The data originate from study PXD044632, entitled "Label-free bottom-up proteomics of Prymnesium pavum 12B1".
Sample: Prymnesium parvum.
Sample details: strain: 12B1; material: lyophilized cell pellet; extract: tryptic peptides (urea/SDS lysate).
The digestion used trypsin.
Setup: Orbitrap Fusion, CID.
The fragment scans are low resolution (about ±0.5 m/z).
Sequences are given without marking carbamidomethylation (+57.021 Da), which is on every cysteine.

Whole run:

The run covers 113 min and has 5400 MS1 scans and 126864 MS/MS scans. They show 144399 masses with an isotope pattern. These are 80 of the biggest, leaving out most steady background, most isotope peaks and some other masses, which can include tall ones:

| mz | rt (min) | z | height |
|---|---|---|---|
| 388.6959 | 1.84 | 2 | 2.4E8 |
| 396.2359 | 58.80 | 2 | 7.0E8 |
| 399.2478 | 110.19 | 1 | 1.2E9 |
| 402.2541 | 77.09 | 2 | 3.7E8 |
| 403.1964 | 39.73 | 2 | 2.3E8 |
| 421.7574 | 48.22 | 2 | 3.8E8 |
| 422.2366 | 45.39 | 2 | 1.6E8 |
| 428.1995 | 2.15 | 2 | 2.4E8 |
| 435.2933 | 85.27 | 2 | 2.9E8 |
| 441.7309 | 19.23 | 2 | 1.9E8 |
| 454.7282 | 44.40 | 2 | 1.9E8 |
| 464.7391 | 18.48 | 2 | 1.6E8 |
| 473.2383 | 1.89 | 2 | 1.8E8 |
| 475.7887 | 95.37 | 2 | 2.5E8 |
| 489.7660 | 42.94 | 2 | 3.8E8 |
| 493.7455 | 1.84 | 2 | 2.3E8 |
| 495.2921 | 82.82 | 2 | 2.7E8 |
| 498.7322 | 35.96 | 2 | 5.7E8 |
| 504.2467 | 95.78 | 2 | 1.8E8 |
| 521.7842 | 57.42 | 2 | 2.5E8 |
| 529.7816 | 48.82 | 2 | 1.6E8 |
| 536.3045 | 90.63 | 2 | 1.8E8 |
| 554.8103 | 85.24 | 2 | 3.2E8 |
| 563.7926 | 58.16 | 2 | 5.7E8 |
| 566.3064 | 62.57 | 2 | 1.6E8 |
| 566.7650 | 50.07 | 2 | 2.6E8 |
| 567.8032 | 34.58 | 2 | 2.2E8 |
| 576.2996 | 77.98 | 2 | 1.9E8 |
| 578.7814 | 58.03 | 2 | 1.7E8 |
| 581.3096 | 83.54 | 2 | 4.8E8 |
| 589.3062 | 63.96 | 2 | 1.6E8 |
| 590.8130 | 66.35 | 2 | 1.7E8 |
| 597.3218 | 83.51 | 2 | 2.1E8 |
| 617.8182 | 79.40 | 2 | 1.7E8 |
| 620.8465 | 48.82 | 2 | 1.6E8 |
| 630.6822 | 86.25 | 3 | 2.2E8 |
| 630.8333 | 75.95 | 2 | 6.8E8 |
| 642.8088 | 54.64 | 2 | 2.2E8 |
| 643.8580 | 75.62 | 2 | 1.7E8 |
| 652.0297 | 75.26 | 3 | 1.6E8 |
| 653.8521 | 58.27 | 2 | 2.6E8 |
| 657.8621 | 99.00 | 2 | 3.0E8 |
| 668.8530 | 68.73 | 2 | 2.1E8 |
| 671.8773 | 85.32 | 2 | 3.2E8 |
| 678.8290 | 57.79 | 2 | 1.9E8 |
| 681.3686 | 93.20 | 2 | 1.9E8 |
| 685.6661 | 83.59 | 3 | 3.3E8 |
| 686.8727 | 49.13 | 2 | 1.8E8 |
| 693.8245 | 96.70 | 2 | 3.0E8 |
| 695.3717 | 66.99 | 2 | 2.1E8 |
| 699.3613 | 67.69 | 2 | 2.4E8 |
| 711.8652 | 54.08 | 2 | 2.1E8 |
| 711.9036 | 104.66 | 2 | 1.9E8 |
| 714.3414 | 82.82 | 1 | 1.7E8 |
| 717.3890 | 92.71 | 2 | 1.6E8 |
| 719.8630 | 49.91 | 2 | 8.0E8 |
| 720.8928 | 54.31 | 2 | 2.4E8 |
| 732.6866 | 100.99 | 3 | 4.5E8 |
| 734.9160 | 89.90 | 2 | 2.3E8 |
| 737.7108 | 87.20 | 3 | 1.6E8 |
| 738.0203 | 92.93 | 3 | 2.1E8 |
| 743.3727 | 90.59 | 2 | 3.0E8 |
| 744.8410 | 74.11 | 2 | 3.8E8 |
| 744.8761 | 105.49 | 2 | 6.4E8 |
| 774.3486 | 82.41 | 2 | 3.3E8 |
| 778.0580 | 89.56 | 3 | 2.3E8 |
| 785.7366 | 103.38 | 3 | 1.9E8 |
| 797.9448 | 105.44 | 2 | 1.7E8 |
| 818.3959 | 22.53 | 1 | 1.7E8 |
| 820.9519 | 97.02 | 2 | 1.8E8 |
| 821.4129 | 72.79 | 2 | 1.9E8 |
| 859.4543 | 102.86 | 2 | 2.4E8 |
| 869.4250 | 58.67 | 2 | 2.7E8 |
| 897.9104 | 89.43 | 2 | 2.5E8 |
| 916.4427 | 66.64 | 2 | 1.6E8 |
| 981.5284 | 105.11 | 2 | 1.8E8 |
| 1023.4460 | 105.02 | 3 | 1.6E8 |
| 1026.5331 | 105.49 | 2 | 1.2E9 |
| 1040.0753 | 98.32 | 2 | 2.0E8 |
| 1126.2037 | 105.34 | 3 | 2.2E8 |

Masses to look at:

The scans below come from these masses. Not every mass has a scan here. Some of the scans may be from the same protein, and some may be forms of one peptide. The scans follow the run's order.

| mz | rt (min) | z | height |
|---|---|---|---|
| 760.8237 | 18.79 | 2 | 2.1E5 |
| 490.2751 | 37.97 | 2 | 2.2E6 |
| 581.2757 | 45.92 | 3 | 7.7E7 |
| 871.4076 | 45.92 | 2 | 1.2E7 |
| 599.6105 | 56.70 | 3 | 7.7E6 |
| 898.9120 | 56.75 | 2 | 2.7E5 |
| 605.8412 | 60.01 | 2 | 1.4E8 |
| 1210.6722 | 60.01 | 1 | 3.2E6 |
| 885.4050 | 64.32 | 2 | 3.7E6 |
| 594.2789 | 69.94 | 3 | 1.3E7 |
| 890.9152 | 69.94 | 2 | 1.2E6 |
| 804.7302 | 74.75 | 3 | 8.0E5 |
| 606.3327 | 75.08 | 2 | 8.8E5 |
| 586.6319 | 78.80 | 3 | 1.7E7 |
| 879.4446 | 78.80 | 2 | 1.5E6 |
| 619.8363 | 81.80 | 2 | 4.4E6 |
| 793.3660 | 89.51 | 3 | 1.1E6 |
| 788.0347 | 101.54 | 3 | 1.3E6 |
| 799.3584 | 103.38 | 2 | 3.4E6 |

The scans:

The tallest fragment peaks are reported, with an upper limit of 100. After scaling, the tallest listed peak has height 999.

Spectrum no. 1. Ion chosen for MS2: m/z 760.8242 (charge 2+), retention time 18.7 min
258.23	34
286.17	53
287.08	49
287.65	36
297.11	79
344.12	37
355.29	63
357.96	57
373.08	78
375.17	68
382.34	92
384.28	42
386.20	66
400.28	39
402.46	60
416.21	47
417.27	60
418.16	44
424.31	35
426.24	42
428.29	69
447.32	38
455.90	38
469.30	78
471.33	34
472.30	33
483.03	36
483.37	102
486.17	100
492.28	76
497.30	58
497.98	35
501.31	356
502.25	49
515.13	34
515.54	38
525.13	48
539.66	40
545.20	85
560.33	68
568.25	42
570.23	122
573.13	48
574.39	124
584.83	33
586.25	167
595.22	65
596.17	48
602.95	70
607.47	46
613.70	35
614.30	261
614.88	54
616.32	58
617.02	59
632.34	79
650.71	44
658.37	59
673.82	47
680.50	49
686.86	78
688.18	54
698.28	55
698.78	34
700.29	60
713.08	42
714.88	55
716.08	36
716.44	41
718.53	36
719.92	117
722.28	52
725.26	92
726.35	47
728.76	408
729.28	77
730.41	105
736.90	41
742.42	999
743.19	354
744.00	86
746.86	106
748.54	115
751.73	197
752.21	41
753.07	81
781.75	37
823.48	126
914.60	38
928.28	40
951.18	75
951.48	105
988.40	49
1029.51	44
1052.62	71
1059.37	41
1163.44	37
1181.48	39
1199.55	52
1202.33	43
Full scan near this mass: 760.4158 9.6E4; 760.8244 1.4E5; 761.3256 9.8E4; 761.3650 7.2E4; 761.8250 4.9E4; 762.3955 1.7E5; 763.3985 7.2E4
Top candidate: MAEHTQSEDVAM(ox)R, almost certain
Source protein: Transketolase (AB1Y20_001619, A0AB34K965)
Ions assigned:
b4	469.30
y4	492.28
b5	570.23
y5	607.47
b6	698.28
precursor-H2O^2	751.73
y7	823.48
y8	951.48
b9	1029.51
y9	1052.62
b11-H2O	1181.48
b11	1199.55

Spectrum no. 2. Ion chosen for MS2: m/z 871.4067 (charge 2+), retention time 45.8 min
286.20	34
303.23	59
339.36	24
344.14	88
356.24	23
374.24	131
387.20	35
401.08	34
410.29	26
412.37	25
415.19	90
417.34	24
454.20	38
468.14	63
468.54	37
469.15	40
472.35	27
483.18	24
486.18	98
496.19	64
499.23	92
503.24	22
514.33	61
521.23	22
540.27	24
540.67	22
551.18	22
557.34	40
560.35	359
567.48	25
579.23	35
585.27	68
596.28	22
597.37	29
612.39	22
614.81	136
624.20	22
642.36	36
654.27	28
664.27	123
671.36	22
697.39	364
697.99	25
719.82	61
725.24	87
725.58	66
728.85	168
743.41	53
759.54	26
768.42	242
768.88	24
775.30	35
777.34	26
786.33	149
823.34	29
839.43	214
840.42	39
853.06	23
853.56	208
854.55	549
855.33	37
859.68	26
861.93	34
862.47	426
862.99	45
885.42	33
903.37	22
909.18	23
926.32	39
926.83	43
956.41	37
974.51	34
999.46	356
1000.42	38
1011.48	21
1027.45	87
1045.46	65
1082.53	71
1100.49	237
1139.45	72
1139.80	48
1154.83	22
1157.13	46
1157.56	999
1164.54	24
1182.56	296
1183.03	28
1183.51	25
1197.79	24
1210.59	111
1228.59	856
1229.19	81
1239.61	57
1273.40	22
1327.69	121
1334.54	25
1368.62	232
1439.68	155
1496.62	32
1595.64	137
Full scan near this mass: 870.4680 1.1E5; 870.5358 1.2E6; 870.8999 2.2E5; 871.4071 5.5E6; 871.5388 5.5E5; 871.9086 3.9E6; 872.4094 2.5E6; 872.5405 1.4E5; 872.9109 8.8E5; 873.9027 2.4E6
Top candidate: GIDEVAGTCAAHGEAGVK, almost certain
Source protein: Transketolase (AB1Y20_001619, A0AB34K965)
Ions assigned:
y3	303.23
y4-H2O	356.24
y4	374.24
a4	387.20
b4	415.19
a5 or y5-NH3	486.18
b5-H2O	496.19
y5	503.24
b5	514.33
a6	557.34
y6	560.35
b6	585.27
y13^2	614.81
b7	642.36
y14^2	664.27
y7	697.39
b8-H2O	725.24
y15^2	728.85
b8	743.41
y8	768.42
y16^2	786.33
y9	839.43
y9+i	840.42
precursor-H2O^2	862.47
b9-H2O	885.42
b9	903.37
b10-H2O	956.41
b10	974.51
y10	999.46
y10+i	1000.42
b11-H2O	1027.45
b11	1045.46
y11-H2O	1082.53
y11	1100.49
y12-H2O	1139.45
y12	1157.56
b12-H2O	1164.54
b12	1182.56
y13-H2O	1210.59
y13	1228.59
b13	1239.61
y14	1327.69
b14	1368.62
b15	1439.68
b16	1496.62
b17	1595.64

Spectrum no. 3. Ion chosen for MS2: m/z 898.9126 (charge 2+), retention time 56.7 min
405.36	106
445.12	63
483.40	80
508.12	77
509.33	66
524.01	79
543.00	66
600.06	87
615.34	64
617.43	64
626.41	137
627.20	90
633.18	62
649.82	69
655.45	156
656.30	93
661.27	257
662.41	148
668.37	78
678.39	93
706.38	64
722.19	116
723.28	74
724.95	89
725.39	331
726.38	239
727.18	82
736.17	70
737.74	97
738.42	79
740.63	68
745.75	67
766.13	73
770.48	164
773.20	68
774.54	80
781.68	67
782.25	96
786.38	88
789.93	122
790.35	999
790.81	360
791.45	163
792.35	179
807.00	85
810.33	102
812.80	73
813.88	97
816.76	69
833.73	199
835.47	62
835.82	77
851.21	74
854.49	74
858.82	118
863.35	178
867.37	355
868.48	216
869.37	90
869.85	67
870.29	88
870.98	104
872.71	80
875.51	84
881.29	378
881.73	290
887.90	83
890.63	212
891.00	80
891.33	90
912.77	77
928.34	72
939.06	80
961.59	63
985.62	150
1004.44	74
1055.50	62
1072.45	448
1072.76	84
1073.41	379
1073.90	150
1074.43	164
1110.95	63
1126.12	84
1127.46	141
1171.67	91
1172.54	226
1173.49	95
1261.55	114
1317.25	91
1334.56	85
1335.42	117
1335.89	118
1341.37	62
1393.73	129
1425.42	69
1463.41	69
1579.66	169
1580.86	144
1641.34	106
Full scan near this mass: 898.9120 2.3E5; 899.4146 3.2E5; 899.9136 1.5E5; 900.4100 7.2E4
Top candidate: AM(ox)PFYVSGSADLHGSNK, almost certain
Source protein: Transketolase (AB1Y20_001619, A0AB34K965)
Ions assigned:
y4	405.36
b5	626.41
y6	655.45
b6	725.39
y7	770.48
y15^2	790.35
y16-H2O^2	854.49
y10	985.62
y11-NH3	1055.50
y11	1072.45
y12	1171.67

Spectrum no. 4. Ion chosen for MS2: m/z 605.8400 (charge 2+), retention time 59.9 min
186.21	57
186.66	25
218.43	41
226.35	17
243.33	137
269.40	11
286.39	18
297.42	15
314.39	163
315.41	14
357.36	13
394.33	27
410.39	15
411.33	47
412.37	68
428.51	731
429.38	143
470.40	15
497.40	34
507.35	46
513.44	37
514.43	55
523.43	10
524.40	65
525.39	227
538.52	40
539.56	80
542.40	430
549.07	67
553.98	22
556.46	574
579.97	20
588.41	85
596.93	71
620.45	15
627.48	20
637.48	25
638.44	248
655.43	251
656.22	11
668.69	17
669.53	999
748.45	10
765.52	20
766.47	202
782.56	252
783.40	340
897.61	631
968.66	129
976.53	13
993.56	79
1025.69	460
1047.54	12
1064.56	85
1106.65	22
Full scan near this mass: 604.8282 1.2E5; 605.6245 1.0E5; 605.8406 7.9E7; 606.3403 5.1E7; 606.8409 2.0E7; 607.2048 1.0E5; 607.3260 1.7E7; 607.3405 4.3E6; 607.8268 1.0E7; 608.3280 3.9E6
Top candidate: NAGADIIQPIAK, almost certain
Source protein: Transketolase (AB1Y20_001619, A0AB34K965)
Ions assigned:
b2	186.21
y2	218.43
b3	243.33
y3-NH3 or b4	314.39
y4-H2O	410.39
b5-NH3	412.37
y4	428.51
y10^2	513.44
a6	514.43
b6-H2O	524.40
b6-NH3	525.39
y5-H2O	538.52
b6	542.40
y11^2	549.07
y5	556.46
precursor-H2O^2	596.93
a7	627.48
b7-H2O	637.48
b7-NH3	638.44
b7	655.43
y6	669.53
b8-NH3	766.47
y7	782.56
b8	783.40
y8	897.61
y9	968.66
b10	993.56
y10	1025.69
b11	1064.56

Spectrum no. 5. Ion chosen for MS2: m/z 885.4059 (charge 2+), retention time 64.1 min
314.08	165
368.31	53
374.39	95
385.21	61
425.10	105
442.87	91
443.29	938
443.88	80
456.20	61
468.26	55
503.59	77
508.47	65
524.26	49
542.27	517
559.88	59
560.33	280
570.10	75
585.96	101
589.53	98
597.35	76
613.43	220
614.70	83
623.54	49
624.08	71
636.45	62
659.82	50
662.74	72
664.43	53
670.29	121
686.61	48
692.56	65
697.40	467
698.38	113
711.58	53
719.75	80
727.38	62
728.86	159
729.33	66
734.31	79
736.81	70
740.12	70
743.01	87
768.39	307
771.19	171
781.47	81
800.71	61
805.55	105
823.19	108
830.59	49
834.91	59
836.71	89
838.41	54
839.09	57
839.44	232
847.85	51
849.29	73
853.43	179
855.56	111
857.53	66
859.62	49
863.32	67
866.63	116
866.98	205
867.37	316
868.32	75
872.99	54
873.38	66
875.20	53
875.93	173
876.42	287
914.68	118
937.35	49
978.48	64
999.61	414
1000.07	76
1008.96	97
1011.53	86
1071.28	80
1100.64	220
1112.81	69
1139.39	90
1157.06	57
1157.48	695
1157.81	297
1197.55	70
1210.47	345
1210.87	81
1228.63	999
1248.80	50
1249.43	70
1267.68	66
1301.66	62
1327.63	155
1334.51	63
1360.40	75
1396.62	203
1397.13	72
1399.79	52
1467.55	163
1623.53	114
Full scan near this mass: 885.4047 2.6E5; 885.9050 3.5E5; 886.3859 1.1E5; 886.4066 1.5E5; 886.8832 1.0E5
Relative to scan 2, this peptide measures about 28.00 Da heavier. The peaks in common include that scan's y10, y11, y12, y13, y13^2, y14, y14^2 and y15^2. Shifted by that mass: that scan's b4 to 443.29, b5 to 542.27, b6 to 613.43, b7 to 670.29, b8 to 771.19.
Top candidate: (fo)-GIDEVAGTCAAHGEAGVK, highly likely
Source protein: Transketolase (AB1Y20_001619, A0AB34K965)
Ions assigned:
b3	314.08
y4	374.39
b4-H2O	425.10
b4	443.29
b5-H2O	524.26
b5	542.27
y6	560.33
b6	613.43
y13^2	614.70
y14^2	664.43
b7	670.29
y7	697.40
y7+i	698.38
y15^2	728.86
y8	768.39
b8	771.19
y9	839.44
precursor-H2O^2	876.42
y10	999.61
y11	1100.64
y12	1157.48
b12	1210.47
y13	1228.63
b13-H2O	1249.43
b13	1267.68
y14	1327.63
b14	1396.62
b15	1467.55
b17	1623.53

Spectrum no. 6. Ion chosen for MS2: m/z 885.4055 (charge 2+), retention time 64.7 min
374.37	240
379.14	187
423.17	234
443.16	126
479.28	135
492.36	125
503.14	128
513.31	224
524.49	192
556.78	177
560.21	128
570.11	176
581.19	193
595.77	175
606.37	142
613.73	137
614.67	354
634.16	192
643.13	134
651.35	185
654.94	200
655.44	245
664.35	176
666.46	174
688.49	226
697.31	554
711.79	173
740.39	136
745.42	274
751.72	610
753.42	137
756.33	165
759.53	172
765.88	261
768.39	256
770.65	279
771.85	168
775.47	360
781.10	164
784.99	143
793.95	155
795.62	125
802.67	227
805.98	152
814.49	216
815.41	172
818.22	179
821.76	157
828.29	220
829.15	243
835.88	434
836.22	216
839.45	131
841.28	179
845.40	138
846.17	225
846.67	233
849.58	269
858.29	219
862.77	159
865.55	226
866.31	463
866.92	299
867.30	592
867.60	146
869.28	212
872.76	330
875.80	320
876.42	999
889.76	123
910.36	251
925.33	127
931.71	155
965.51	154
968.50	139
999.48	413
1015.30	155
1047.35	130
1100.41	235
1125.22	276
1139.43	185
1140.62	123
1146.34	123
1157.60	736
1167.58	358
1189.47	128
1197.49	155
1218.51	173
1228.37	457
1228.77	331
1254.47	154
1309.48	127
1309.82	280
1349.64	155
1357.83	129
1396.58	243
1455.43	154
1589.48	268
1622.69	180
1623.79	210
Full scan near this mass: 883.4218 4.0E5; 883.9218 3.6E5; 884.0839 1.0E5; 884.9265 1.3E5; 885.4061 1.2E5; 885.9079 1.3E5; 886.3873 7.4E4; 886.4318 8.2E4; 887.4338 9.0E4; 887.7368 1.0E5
The same precursor as scan 5. Recurring here: that scan's y8, y9, y10, y11, y12, y13, y13^2 and y14^2.
Top candidate: (fo)-GIDEVAGTCAAHGEAGVK, more likely than not
Source protein: Transketolase (AB1Y20_001619, A0AB34K965), if the peptide is right
Ions assigned:
y4	374.37
b4	443.16
y5	503.14
y6	560.21
y13^2	614.67
y14^2	664.35
y7	697.31
b8-H2O	753.42
y8	768.39
y9	839.45
precursor-H2O^2	876.42
y10	999.48
y11	1100.41
y12	1157.60
y13	1228.37
b14	1396.58
b17	1623.79

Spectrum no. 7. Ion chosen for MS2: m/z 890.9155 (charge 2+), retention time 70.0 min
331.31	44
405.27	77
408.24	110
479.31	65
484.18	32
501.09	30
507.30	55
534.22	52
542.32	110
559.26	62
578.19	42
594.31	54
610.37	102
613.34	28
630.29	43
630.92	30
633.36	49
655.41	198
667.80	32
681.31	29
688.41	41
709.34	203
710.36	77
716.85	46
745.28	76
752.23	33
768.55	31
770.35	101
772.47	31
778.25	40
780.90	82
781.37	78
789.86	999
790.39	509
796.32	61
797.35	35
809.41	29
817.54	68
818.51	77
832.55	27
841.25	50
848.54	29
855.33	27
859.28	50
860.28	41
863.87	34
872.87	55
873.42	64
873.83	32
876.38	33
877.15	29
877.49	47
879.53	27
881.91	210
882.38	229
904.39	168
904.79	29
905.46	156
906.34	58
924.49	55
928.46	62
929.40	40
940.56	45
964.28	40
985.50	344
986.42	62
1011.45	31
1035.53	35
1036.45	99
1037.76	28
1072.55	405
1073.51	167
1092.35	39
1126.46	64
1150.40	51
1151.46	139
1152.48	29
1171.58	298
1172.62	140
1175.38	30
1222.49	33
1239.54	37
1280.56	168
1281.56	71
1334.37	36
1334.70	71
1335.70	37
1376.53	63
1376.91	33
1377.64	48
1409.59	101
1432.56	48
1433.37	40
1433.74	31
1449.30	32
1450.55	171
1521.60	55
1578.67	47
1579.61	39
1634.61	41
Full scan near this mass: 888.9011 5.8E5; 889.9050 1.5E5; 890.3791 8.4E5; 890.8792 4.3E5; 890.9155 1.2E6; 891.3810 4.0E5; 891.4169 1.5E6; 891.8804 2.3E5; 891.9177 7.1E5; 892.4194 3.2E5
Compared with scan 3, this peptide measures about 15.99 Da lighter. Shared peaks include that scan's y4, y6, y7, y10, y11, y12 and y15^2. Shifted by that mass: scan 3's b5 to 610.37, b6 to 709.34.
Top candidate: AMPFYVSGSADLHGSNK, almost certain
Source protein: Transketolase (AB1Y20_001619, A0AB34K965)
Ions assigned:
y3-NH3	331.31
y4	405.27
y5	542.32
b5	610.37
y6	655.41
a6	681.31
b6	709.34
b6+i	710.36
y7	770.35
y15-H2O^2	780.90
y15^2	789.86
b7	796.32
b7+i	797.35
precursor-H2O^2	881.91
y9	928.46
y9+i	929.40
b9	940.56
y10	985.50
y10+i	986.42
b10	1011.45
y11	1072.55
y11+i	1073.51
b11	1126.46
y12	1171.58
y12+i	1172.62
b12	1239.54
y13	1334.70
y13+i	1335.70
b14	1433.74

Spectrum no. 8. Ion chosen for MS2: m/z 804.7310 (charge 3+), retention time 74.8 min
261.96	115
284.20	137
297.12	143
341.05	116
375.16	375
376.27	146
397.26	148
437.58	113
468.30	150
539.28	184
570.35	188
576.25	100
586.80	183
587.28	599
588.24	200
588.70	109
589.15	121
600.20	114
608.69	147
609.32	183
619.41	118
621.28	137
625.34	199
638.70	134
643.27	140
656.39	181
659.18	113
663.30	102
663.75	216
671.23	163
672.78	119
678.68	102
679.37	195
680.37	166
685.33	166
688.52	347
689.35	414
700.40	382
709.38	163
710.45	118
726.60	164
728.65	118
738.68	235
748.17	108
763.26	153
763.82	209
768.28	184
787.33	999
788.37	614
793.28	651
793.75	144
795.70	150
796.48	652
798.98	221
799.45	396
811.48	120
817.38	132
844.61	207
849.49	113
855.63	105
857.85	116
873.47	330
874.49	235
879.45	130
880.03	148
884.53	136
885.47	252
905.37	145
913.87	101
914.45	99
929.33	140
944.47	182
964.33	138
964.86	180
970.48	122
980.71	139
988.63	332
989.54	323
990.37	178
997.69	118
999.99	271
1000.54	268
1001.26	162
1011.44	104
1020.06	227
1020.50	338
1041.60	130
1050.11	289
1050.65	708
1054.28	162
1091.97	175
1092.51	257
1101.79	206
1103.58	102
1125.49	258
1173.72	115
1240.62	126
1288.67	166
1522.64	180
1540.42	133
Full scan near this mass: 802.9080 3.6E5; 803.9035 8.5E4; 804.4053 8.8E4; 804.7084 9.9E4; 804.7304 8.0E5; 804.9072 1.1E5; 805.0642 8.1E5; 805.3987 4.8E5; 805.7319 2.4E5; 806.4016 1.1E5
Top candidate: EANPDKASALQDAIDGKTPDLDK, almost certain
Source protein: Transketolase (AB1Y20_001619, A0AB34K965)
Ions assigned:
y2	261.96
b3-H2O	297.12
y3	375.16
y11^2 or y17^3	586.80
y5	587.28
y5+i	588.24
b13^2	656.39
y6	688.52
y20^3	700.40
y8	873.47
y8+i	874.49
y17^2	879.45
b9	884.53
y9-H2O	970.48
y9	988.63
y19^2	1001.26
b11	1125.49
b12	1240.62

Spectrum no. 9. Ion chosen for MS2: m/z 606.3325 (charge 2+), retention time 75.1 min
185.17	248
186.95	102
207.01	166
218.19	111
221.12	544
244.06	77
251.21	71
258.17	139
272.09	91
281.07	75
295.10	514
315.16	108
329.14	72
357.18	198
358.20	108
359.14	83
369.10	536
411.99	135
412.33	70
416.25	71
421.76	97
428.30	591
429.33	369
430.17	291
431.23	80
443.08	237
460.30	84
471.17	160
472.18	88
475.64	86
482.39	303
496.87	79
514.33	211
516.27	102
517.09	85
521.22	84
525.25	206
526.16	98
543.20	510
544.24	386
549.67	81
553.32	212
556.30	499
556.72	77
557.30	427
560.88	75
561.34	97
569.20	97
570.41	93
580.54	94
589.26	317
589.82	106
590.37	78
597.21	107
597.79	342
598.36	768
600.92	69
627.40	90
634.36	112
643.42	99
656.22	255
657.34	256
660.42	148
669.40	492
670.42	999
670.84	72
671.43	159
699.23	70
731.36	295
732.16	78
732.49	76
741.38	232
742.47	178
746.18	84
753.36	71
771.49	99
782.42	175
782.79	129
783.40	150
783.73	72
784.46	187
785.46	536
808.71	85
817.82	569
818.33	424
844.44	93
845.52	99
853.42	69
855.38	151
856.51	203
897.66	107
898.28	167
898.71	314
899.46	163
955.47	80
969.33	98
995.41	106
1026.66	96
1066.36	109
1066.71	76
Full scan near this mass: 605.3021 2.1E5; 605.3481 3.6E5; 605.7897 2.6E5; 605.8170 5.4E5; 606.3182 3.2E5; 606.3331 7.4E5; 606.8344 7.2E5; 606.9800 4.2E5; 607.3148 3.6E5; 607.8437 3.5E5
Relative to scan 4, this peptide measures about 0.98 Da heavier. The peaks in common include that scan's y2, y4, y5, y6 and y7.
Top candidate: N(deam)AGADIIQPIAK, highly likely
Source protein: Transketolase (AB1Y20_001619, A0AB34K965)
Ions assigned:
b2	186.95
y2	218.19
b3	244.06
b4	315.16
y4	428.30
b5	430.17
b5+i	431.23
b6-H2O	525.25
b6	543.20
y5	556.30
precursor-H2O^2	597.21
b7	656.22
y6	669.40
y7	782.42
b8	784.46
a9	853.42

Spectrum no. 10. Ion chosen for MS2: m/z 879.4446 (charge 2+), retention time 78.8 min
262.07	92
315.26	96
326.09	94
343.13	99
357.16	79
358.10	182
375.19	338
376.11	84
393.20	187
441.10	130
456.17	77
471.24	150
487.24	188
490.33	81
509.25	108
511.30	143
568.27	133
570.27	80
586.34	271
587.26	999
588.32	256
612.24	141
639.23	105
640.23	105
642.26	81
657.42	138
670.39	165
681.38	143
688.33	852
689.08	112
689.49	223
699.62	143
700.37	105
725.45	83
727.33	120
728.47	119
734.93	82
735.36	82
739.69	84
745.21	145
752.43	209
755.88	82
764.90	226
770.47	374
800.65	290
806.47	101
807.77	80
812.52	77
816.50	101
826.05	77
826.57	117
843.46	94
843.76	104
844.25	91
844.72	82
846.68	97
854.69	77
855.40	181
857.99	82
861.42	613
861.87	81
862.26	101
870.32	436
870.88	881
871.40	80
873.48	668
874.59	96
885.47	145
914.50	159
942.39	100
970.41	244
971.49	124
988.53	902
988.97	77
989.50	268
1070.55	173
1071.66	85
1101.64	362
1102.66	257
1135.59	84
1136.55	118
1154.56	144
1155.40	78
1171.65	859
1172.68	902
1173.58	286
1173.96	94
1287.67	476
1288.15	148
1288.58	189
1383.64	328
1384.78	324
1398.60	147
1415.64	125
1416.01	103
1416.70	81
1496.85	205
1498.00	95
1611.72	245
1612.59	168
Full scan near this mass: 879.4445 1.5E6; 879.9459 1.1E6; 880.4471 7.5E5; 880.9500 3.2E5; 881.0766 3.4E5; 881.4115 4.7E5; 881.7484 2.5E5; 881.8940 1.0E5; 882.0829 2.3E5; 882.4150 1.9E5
Compared with scan 8, this peptide measures about 654.30 Da lighter. Recurring here: scan 8's y2, y3, y5, y6, y8 and y9. Moved by the same mass: that scan's b11 to 471.24 (b5 here), b12 to 586.34 (b6 here).
Top candidate: ASALQDAIDGKTPDLDK, almost certain
Source protein: Transketolase (AB1Y20_001619, A0AB34K965)
Ions assigned:
y2	262.07
a4	315.26
b4	343.13
y3-H2O	357.16
y3	375.19
y3+i	376.11
b5	471.24
y4	490.33
b6-H2O	568.27
y5-NH3	570.27
b6	586.34
y5	587.26
y5+i	588.32
b7-NH3	640.23
b7	657.42
y6-H2O	670.39
y6	688.33
b8-H2O	752.43
y14^2	764.90
b8	770.47
y15^2	800.65
y7	816.50
precursor-H2O^2	870.88
y8	873.48
y8+i	874.59
b9	885.47
a10	914.50
b10	942.39
y9	988.53
b11	1070.55
b11+i	1071.66
y10	1101.64
y10+i	1102.66
b12-NH3	1154.56
b12-NH3+i	1155.40
b12	1171.65
y11	1172.68
y11+i	1173.58
y12	1287.67
b14	1383.64
b14+i	1384.78
y13	1415.64
b15	1496.85
b15+i	1498.00
b16	1611.72
b16+i	1612.59

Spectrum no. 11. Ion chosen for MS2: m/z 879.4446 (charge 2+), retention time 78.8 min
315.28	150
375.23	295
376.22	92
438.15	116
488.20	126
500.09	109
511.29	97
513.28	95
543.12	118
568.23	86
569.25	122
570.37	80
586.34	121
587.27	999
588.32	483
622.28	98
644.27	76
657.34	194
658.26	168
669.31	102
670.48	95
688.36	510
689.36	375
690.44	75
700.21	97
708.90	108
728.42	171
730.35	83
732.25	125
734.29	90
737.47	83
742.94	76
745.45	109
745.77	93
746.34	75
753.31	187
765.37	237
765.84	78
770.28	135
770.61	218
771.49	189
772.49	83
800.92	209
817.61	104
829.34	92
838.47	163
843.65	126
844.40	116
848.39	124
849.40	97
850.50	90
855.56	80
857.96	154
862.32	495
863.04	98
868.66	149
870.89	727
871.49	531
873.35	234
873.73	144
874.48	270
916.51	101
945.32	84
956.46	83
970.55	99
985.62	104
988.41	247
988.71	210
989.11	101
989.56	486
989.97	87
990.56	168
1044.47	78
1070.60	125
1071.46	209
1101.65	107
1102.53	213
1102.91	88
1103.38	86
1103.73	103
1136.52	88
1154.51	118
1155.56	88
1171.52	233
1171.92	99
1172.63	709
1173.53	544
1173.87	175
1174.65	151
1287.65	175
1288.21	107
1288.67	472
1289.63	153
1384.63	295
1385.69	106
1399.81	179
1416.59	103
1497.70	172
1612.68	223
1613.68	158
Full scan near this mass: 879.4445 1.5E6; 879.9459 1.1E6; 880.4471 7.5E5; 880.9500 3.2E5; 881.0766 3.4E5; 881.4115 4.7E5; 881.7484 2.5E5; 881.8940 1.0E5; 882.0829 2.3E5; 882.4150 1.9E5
The same precursor as scan 10 and at about the same time. Recurring here: that scan's y3, y5, y6, y8, y9, y10, y11 and y12.
Top candidate: ASALQDAIDGKTPDLDK, almost certain
Source protein: Transketolase (AB1Y20_001619, A0AB34K965)
Ions assigned:
a4	315.28
y3	375.23
y3+i	376.22
b6-H2O	568.23
b6-NH3 or y5-H2O	569.25
b6	586.34
y5	587.27
y5+i	588.32
y12^2	644.27
b7	657.34
y6	688.36
b8-NH3	753.31
b8	770.61
precursor-H2O^2	870.89
y8	873.35
y9	988.41
b11	1070.60
y10	1101.65
b12-NH3 or y11-H2O	1154.51
b12	1171.52
y11	1172.63
y11+i	1173.53
y12	1287.65

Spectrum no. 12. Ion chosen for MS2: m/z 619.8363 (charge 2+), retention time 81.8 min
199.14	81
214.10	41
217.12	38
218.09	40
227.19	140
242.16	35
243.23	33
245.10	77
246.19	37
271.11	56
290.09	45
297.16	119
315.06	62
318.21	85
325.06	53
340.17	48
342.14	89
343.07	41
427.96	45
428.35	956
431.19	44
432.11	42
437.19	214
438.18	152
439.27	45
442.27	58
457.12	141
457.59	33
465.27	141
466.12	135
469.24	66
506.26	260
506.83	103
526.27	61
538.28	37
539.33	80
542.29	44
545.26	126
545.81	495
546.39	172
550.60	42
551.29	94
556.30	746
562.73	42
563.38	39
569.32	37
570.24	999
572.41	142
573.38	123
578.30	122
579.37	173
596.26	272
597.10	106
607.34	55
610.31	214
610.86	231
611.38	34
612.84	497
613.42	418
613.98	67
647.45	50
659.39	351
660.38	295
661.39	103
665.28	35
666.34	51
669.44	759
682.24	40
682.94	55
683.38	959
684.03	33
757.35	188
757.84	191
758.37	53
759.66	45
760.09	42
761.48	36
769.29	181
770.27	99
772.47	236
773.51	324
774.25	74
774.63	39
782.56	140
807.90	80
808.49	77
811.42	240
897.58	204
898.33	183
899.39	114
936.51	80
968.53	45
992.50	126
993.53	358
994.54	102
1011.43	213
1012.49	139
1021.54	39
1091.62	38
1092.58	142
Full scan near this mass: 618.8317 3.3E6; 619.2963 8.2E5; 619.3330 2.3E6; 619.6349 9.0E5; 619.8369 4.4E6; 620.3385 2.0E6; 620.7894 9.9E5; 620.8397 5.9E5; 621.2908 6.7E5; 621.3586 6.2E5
Relative to scan 4, this peptide measures about 27.99 Da heavier. The peaks in common include scan 4's y2, y4, y5, y6, y7, y8 and y9. Shifted by that mass: that scan's b2 to 214.10, b3 to 271.11, b6 to 570.24, b7 to 683.38, b8 to 811.42.
Top candidate: (fo)-NAGADIIQPIAK, more likely than not
Source protein: Transketolase (AB1Y20_001619, A0AB34K965), if the peptide is right
Ions assigned:
b2	214.10
y2	218.09
b3	271.11
b4-NH3	325.06
b4	342.14
y4	428.35
b5	457.12
y5-NH3	539.33
a6	542.29
y5	556.30
b6	570.24
precursor-H2O^2	610.86
b7-H2O	665.28
b7-NH3	666.34
y6	669.44
b7	683.38
y7	782.56
b8	811.42
y8	897.58
y9	968.53
b10	1021.54
b11	1092.58

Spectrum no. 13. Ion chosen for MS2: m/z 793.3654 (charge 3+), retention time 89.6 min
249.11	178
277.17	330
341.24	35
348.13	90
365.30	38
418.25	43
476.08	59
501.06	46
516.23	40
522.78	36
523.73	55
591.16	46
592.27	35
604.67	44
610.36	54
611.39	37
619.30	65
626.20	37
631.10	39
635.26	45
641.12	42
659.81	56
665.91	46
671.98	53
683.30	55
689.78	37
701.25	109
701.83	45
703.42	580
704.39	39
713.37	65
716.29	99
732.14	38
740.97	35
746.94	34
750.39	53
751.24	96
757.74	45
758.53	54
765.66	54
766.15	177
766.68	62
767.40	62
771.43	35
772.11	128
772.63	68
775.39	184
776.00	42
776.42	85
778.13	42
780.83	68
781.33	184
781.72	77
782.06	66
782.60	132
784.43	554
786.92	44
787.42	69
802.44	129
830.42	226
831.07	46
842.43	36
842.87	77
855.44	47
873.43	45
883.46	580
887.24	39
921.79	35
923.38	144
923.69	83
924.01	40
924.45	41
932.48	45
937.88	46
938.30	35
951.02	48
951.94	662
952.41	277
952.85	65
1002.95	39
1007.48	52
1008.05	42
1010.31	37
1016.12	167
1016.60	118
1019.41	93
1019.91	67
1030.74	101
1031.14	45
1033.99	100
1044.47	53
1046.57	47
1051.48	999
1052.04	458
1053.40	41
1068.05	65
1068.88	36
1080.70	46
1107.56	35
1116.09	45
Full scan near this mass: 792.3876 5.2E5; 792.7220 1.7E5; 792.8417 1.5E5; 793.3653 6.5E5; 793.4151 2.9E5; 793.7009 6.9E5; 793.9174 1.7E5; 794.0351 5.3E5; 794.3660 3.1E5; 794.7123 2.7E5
Top candidate: FEAQGWEVLTVDGHDM(ox)EAVTK, almost certain
Source protein: Transketolase (AB1Y20_001619, A0AB34K965)
Ions assigned:
a2	249.11
b2	277.17
b3	348.13
y4	418.25
b6-H2O	701.25
y13^2	716.29
y14^2	766.15
y15^2 or b7-H2O	830.42
y16^2	923.38
y17^2	951.94
y18^2	1016.12
b18^2	1016.60
y19^2	1051.48

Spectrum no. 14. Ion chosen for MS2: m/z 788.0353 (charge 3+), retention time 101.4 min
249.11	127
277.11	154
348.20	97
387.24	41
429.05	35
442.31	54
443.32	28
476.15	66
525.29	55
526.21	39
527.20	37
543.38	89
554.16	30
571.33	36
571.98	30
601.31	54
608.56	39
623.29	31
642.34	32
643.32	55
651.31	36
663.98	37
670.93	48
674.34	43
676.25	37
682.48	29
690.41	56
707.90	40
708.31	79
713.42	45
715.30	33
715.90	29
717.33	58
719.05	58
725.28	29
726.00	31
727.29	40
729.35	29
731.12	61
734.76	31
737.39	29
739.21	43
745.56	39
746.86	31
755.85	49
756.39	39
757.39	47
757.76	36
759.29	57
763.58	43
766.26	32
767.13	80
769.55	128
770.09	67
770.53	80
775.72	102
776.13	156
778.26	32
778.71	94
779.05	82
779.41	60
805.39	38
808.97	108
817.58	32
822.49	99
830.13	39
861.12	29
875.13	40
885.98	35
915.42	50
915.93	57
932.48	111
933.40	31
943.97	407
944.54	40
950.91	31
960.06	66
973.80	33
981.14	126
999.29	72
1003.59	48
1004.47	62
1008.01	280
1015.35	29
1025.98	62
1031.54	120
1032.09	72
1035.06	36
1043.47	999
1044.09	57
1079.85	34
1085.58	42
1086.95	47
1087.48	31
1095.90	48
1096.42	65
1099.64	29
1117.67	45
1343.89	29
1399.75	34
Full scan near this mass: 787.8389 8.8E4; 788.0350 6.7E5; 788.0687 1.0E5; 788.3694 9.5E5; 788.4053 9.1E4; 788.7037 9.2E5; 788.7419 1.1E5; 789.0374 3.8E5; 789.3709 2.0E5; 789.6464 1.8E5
Compared with scan 13, the neutral mass is about 15.99 Da lighter. Shared peaks include that scan's b2 and b3. Moved by the same mass, divided by the ion's charge: that scan's y17^2 to 943.97, y18^2 to 1008.01, y19^2 to 1043.47.
Top candidate: FEAQGWEVLTVDGHDMEAVTK, almost certain
Source protein: Transketolase (AB1Y20_001619, A0AB34K965)
Ions assigned:
a2	249.11
b2	277.11
b3	348.20
b4	476.15
y11^2	601.31
y15^2	822.49
y17^2	943.97
y18^2	1008.01
y19^2	1043.47

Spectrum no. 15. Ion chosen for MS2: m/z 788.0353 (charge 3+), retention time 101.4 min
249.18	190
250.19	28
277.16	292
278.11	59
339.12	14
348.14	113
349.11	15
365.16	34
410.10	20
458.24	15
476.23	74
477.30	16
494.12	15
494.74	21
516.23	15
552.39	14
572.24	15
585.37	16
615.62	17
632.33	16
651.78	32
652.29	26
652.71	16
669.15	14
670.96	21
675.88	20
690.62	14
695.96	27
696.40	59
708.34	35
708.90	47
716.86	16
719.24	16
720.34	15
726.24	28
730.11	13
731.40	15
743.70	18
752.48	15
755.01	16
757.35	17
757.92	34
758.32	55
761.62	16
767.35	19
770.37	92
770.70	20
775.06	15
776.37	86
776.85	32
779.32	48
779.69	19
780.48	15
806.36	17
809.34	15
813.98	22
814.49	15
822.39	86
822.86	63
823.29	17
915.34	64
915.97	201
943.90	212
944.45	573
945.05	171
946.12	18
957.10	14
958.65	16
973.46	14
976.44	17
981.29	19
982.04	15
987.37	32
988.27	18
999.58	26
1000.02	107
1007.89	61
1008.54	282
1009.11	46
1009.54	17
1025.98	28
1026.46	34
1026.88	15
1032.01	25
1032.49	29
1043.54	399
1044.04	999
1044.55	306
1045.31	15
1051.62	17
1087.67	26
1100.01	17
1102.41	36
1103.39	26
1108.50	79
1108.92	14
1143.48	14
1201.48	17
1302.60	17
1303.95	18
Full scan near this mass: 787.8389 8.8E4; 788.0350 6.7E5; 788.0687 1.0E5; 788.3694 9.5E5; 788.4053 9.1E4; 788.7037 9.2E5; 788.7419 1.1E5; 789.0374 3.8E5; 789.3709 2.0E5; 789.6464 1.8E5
Same precursor as scan 14 and at about the same time. Recurring here: that scan's b2, b3, b4, y15^2, y17^2 and y19^2.
Top candidate: FEAQGWEVLTVDGHDMEAVTK, almost certain
Source protein: Transketolase (AB1Y20_001619, A0AB34K965)
Ions assigned:
a2	249.18
b2	277.16
b3	348.14
b4	476.23
b4+i	477.30
y12^2	651.78
y14^2	757.92
y7-NH3 or b14-H2O^2	776.37
y15^2	822.39
y17^2	943.90
y9	987.37
y9+i	988.27
a9	1032.49
y19^2	1043.54
y10	1102.41
y10+i	1103.39

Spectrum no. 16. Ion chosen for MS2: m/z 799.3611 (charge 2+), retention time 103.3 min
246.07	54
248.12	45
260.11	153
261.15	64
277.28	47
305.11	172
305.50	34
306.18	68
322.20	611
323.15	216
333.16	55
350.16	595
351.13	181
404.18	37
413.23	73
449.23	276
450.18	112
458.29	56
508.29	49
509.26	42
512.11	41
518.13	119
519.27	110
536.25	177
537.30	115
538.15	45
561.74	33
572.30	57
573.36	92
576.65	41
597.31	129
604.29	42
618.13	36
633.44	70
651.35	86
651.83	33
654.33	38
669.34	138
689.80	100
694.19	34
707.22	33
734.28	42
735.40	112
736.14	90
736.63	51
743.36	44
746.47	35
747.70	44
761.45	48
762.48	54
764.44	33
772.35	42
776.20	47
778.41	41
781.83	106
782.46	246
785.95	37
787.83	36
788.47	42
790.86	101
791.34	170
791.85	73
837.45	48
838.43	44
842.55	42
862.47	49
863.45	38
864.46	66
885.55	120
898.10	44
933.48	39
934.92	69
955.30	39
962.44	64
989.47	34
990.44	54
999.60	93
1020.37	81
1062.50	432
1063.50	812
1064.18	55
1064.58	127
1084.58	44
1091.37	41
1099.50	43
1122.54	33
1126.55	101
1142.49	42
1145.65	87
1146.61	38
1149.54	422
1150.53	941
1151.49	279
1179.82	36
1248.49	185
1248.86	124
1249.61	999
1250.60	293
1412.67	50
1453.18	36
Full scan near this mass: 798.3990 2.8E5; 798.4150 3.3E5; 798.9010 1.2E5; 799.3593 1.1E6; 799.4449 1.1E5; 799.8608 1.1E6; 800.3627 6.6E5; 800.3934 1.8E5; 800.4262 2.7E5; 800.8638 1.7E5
Top candidate: WYVSPETYDYFK, almost certain
Source protein: Transketolase (AB1Y20_001619, A0AB34K965)
Ions assigned:
a2	322.20
b2	350.16
b2+i	351.13
b3	449.23
b3+i	450.18
a4	508.29
b4-H2O	518.13
b4	536.25
y4	572.30
b5	633.44
y5	735.40
b6	762.48
precursor-NH3^2	791.34
b7	863.45
y8	1062.50
y9	1149.54
y10	1248.49

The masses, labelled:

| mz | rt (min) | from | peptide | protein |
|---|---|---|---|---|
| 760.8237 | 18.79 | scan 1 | MAEHTQSEDVAM(ox)R | Transketolase (A0AB34K965) |
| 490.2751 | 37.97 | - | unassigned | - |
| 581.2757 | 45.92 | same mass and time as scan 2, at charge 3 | GIDEVAGTCAAHGEAGVK | Transketolase (A0AB34K965) |
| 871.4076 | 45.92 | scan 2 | GIDEVAGTCAAHGEAGVK | Transketolase (A0AB34K965) |
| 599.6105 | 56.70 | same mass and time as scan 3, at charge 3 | AM(ox)PFYVSGSADLHGSNK | Transketolase (A0AB34K965) |
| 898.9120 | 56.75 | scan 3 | AM(ox)PFYVSGSADLHGSNK | Transketolase (A0AB34K965) |
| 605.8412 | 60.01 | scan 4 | NAGADIIQPIAK | Transketolase (A0AB34K965) |
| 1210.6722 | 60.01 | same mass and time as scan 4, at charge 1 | NAGADIIQPIAK | Transketolase (A0AB34K965) |
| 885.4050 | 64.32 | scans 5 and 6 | (fo)-GIDEVAGTCAAHGEAGVK | Transketolase (A0AB34K965) |
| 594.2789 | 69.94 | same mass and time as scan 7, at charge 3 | AMPFYVSGSADLHGSNK | Transketolase (A0AB34K965) |
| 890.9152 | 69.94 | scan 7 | AMPFYVSGSADLHGSNK | Transketolase (A0AB34K965) |
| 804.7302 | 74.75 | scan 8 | EANPDKASALQDAIDGKTPDLDK | Transketolase (A0AB34K965) |
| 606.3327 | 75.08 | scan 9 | N(deam)AGADIIQPIAK | Transketolase (A0AB34K965) |
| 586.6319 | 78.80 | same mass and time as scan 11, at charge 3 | ASALQDAIDGKTPDLDK | Transketolase (A0AB34K965) |
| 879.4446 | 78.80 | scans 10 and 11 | ASALQDAIDGKTPDLDK | Transketolase (A0AB34K965) |
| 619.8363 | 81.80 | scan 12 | (fo)-NAGADIIQPIAK (uncertain) | Transketolase (A0AB34K965), if the peptide is right |
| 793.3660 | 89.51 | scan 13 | FEAQGWEVLTVDGHDM(ox)EAVTK | Transketolase (A0AB34K965) |
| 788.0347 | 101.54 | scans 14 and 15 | FEAQGWEVLTVDGHDMEAVTK | Transketolase (A0AB34K965) |
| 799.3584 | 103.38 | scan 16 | WYVSPETYDYFK | Transketolase (A0AB34K965) |

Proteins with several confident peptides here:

- Scans 1, 2, 3, 4, 5, 7, 8, 9, 10, 11, 13, 14, 15 and 16: 8 peptides of Transketolase (AB1Y20_001619, A0AB34K965). These scans cover residues 238-271, 295-312, 328-339, 361-383 and 398-426 of its 697 residues. Scans 6 and 12 may belong here too.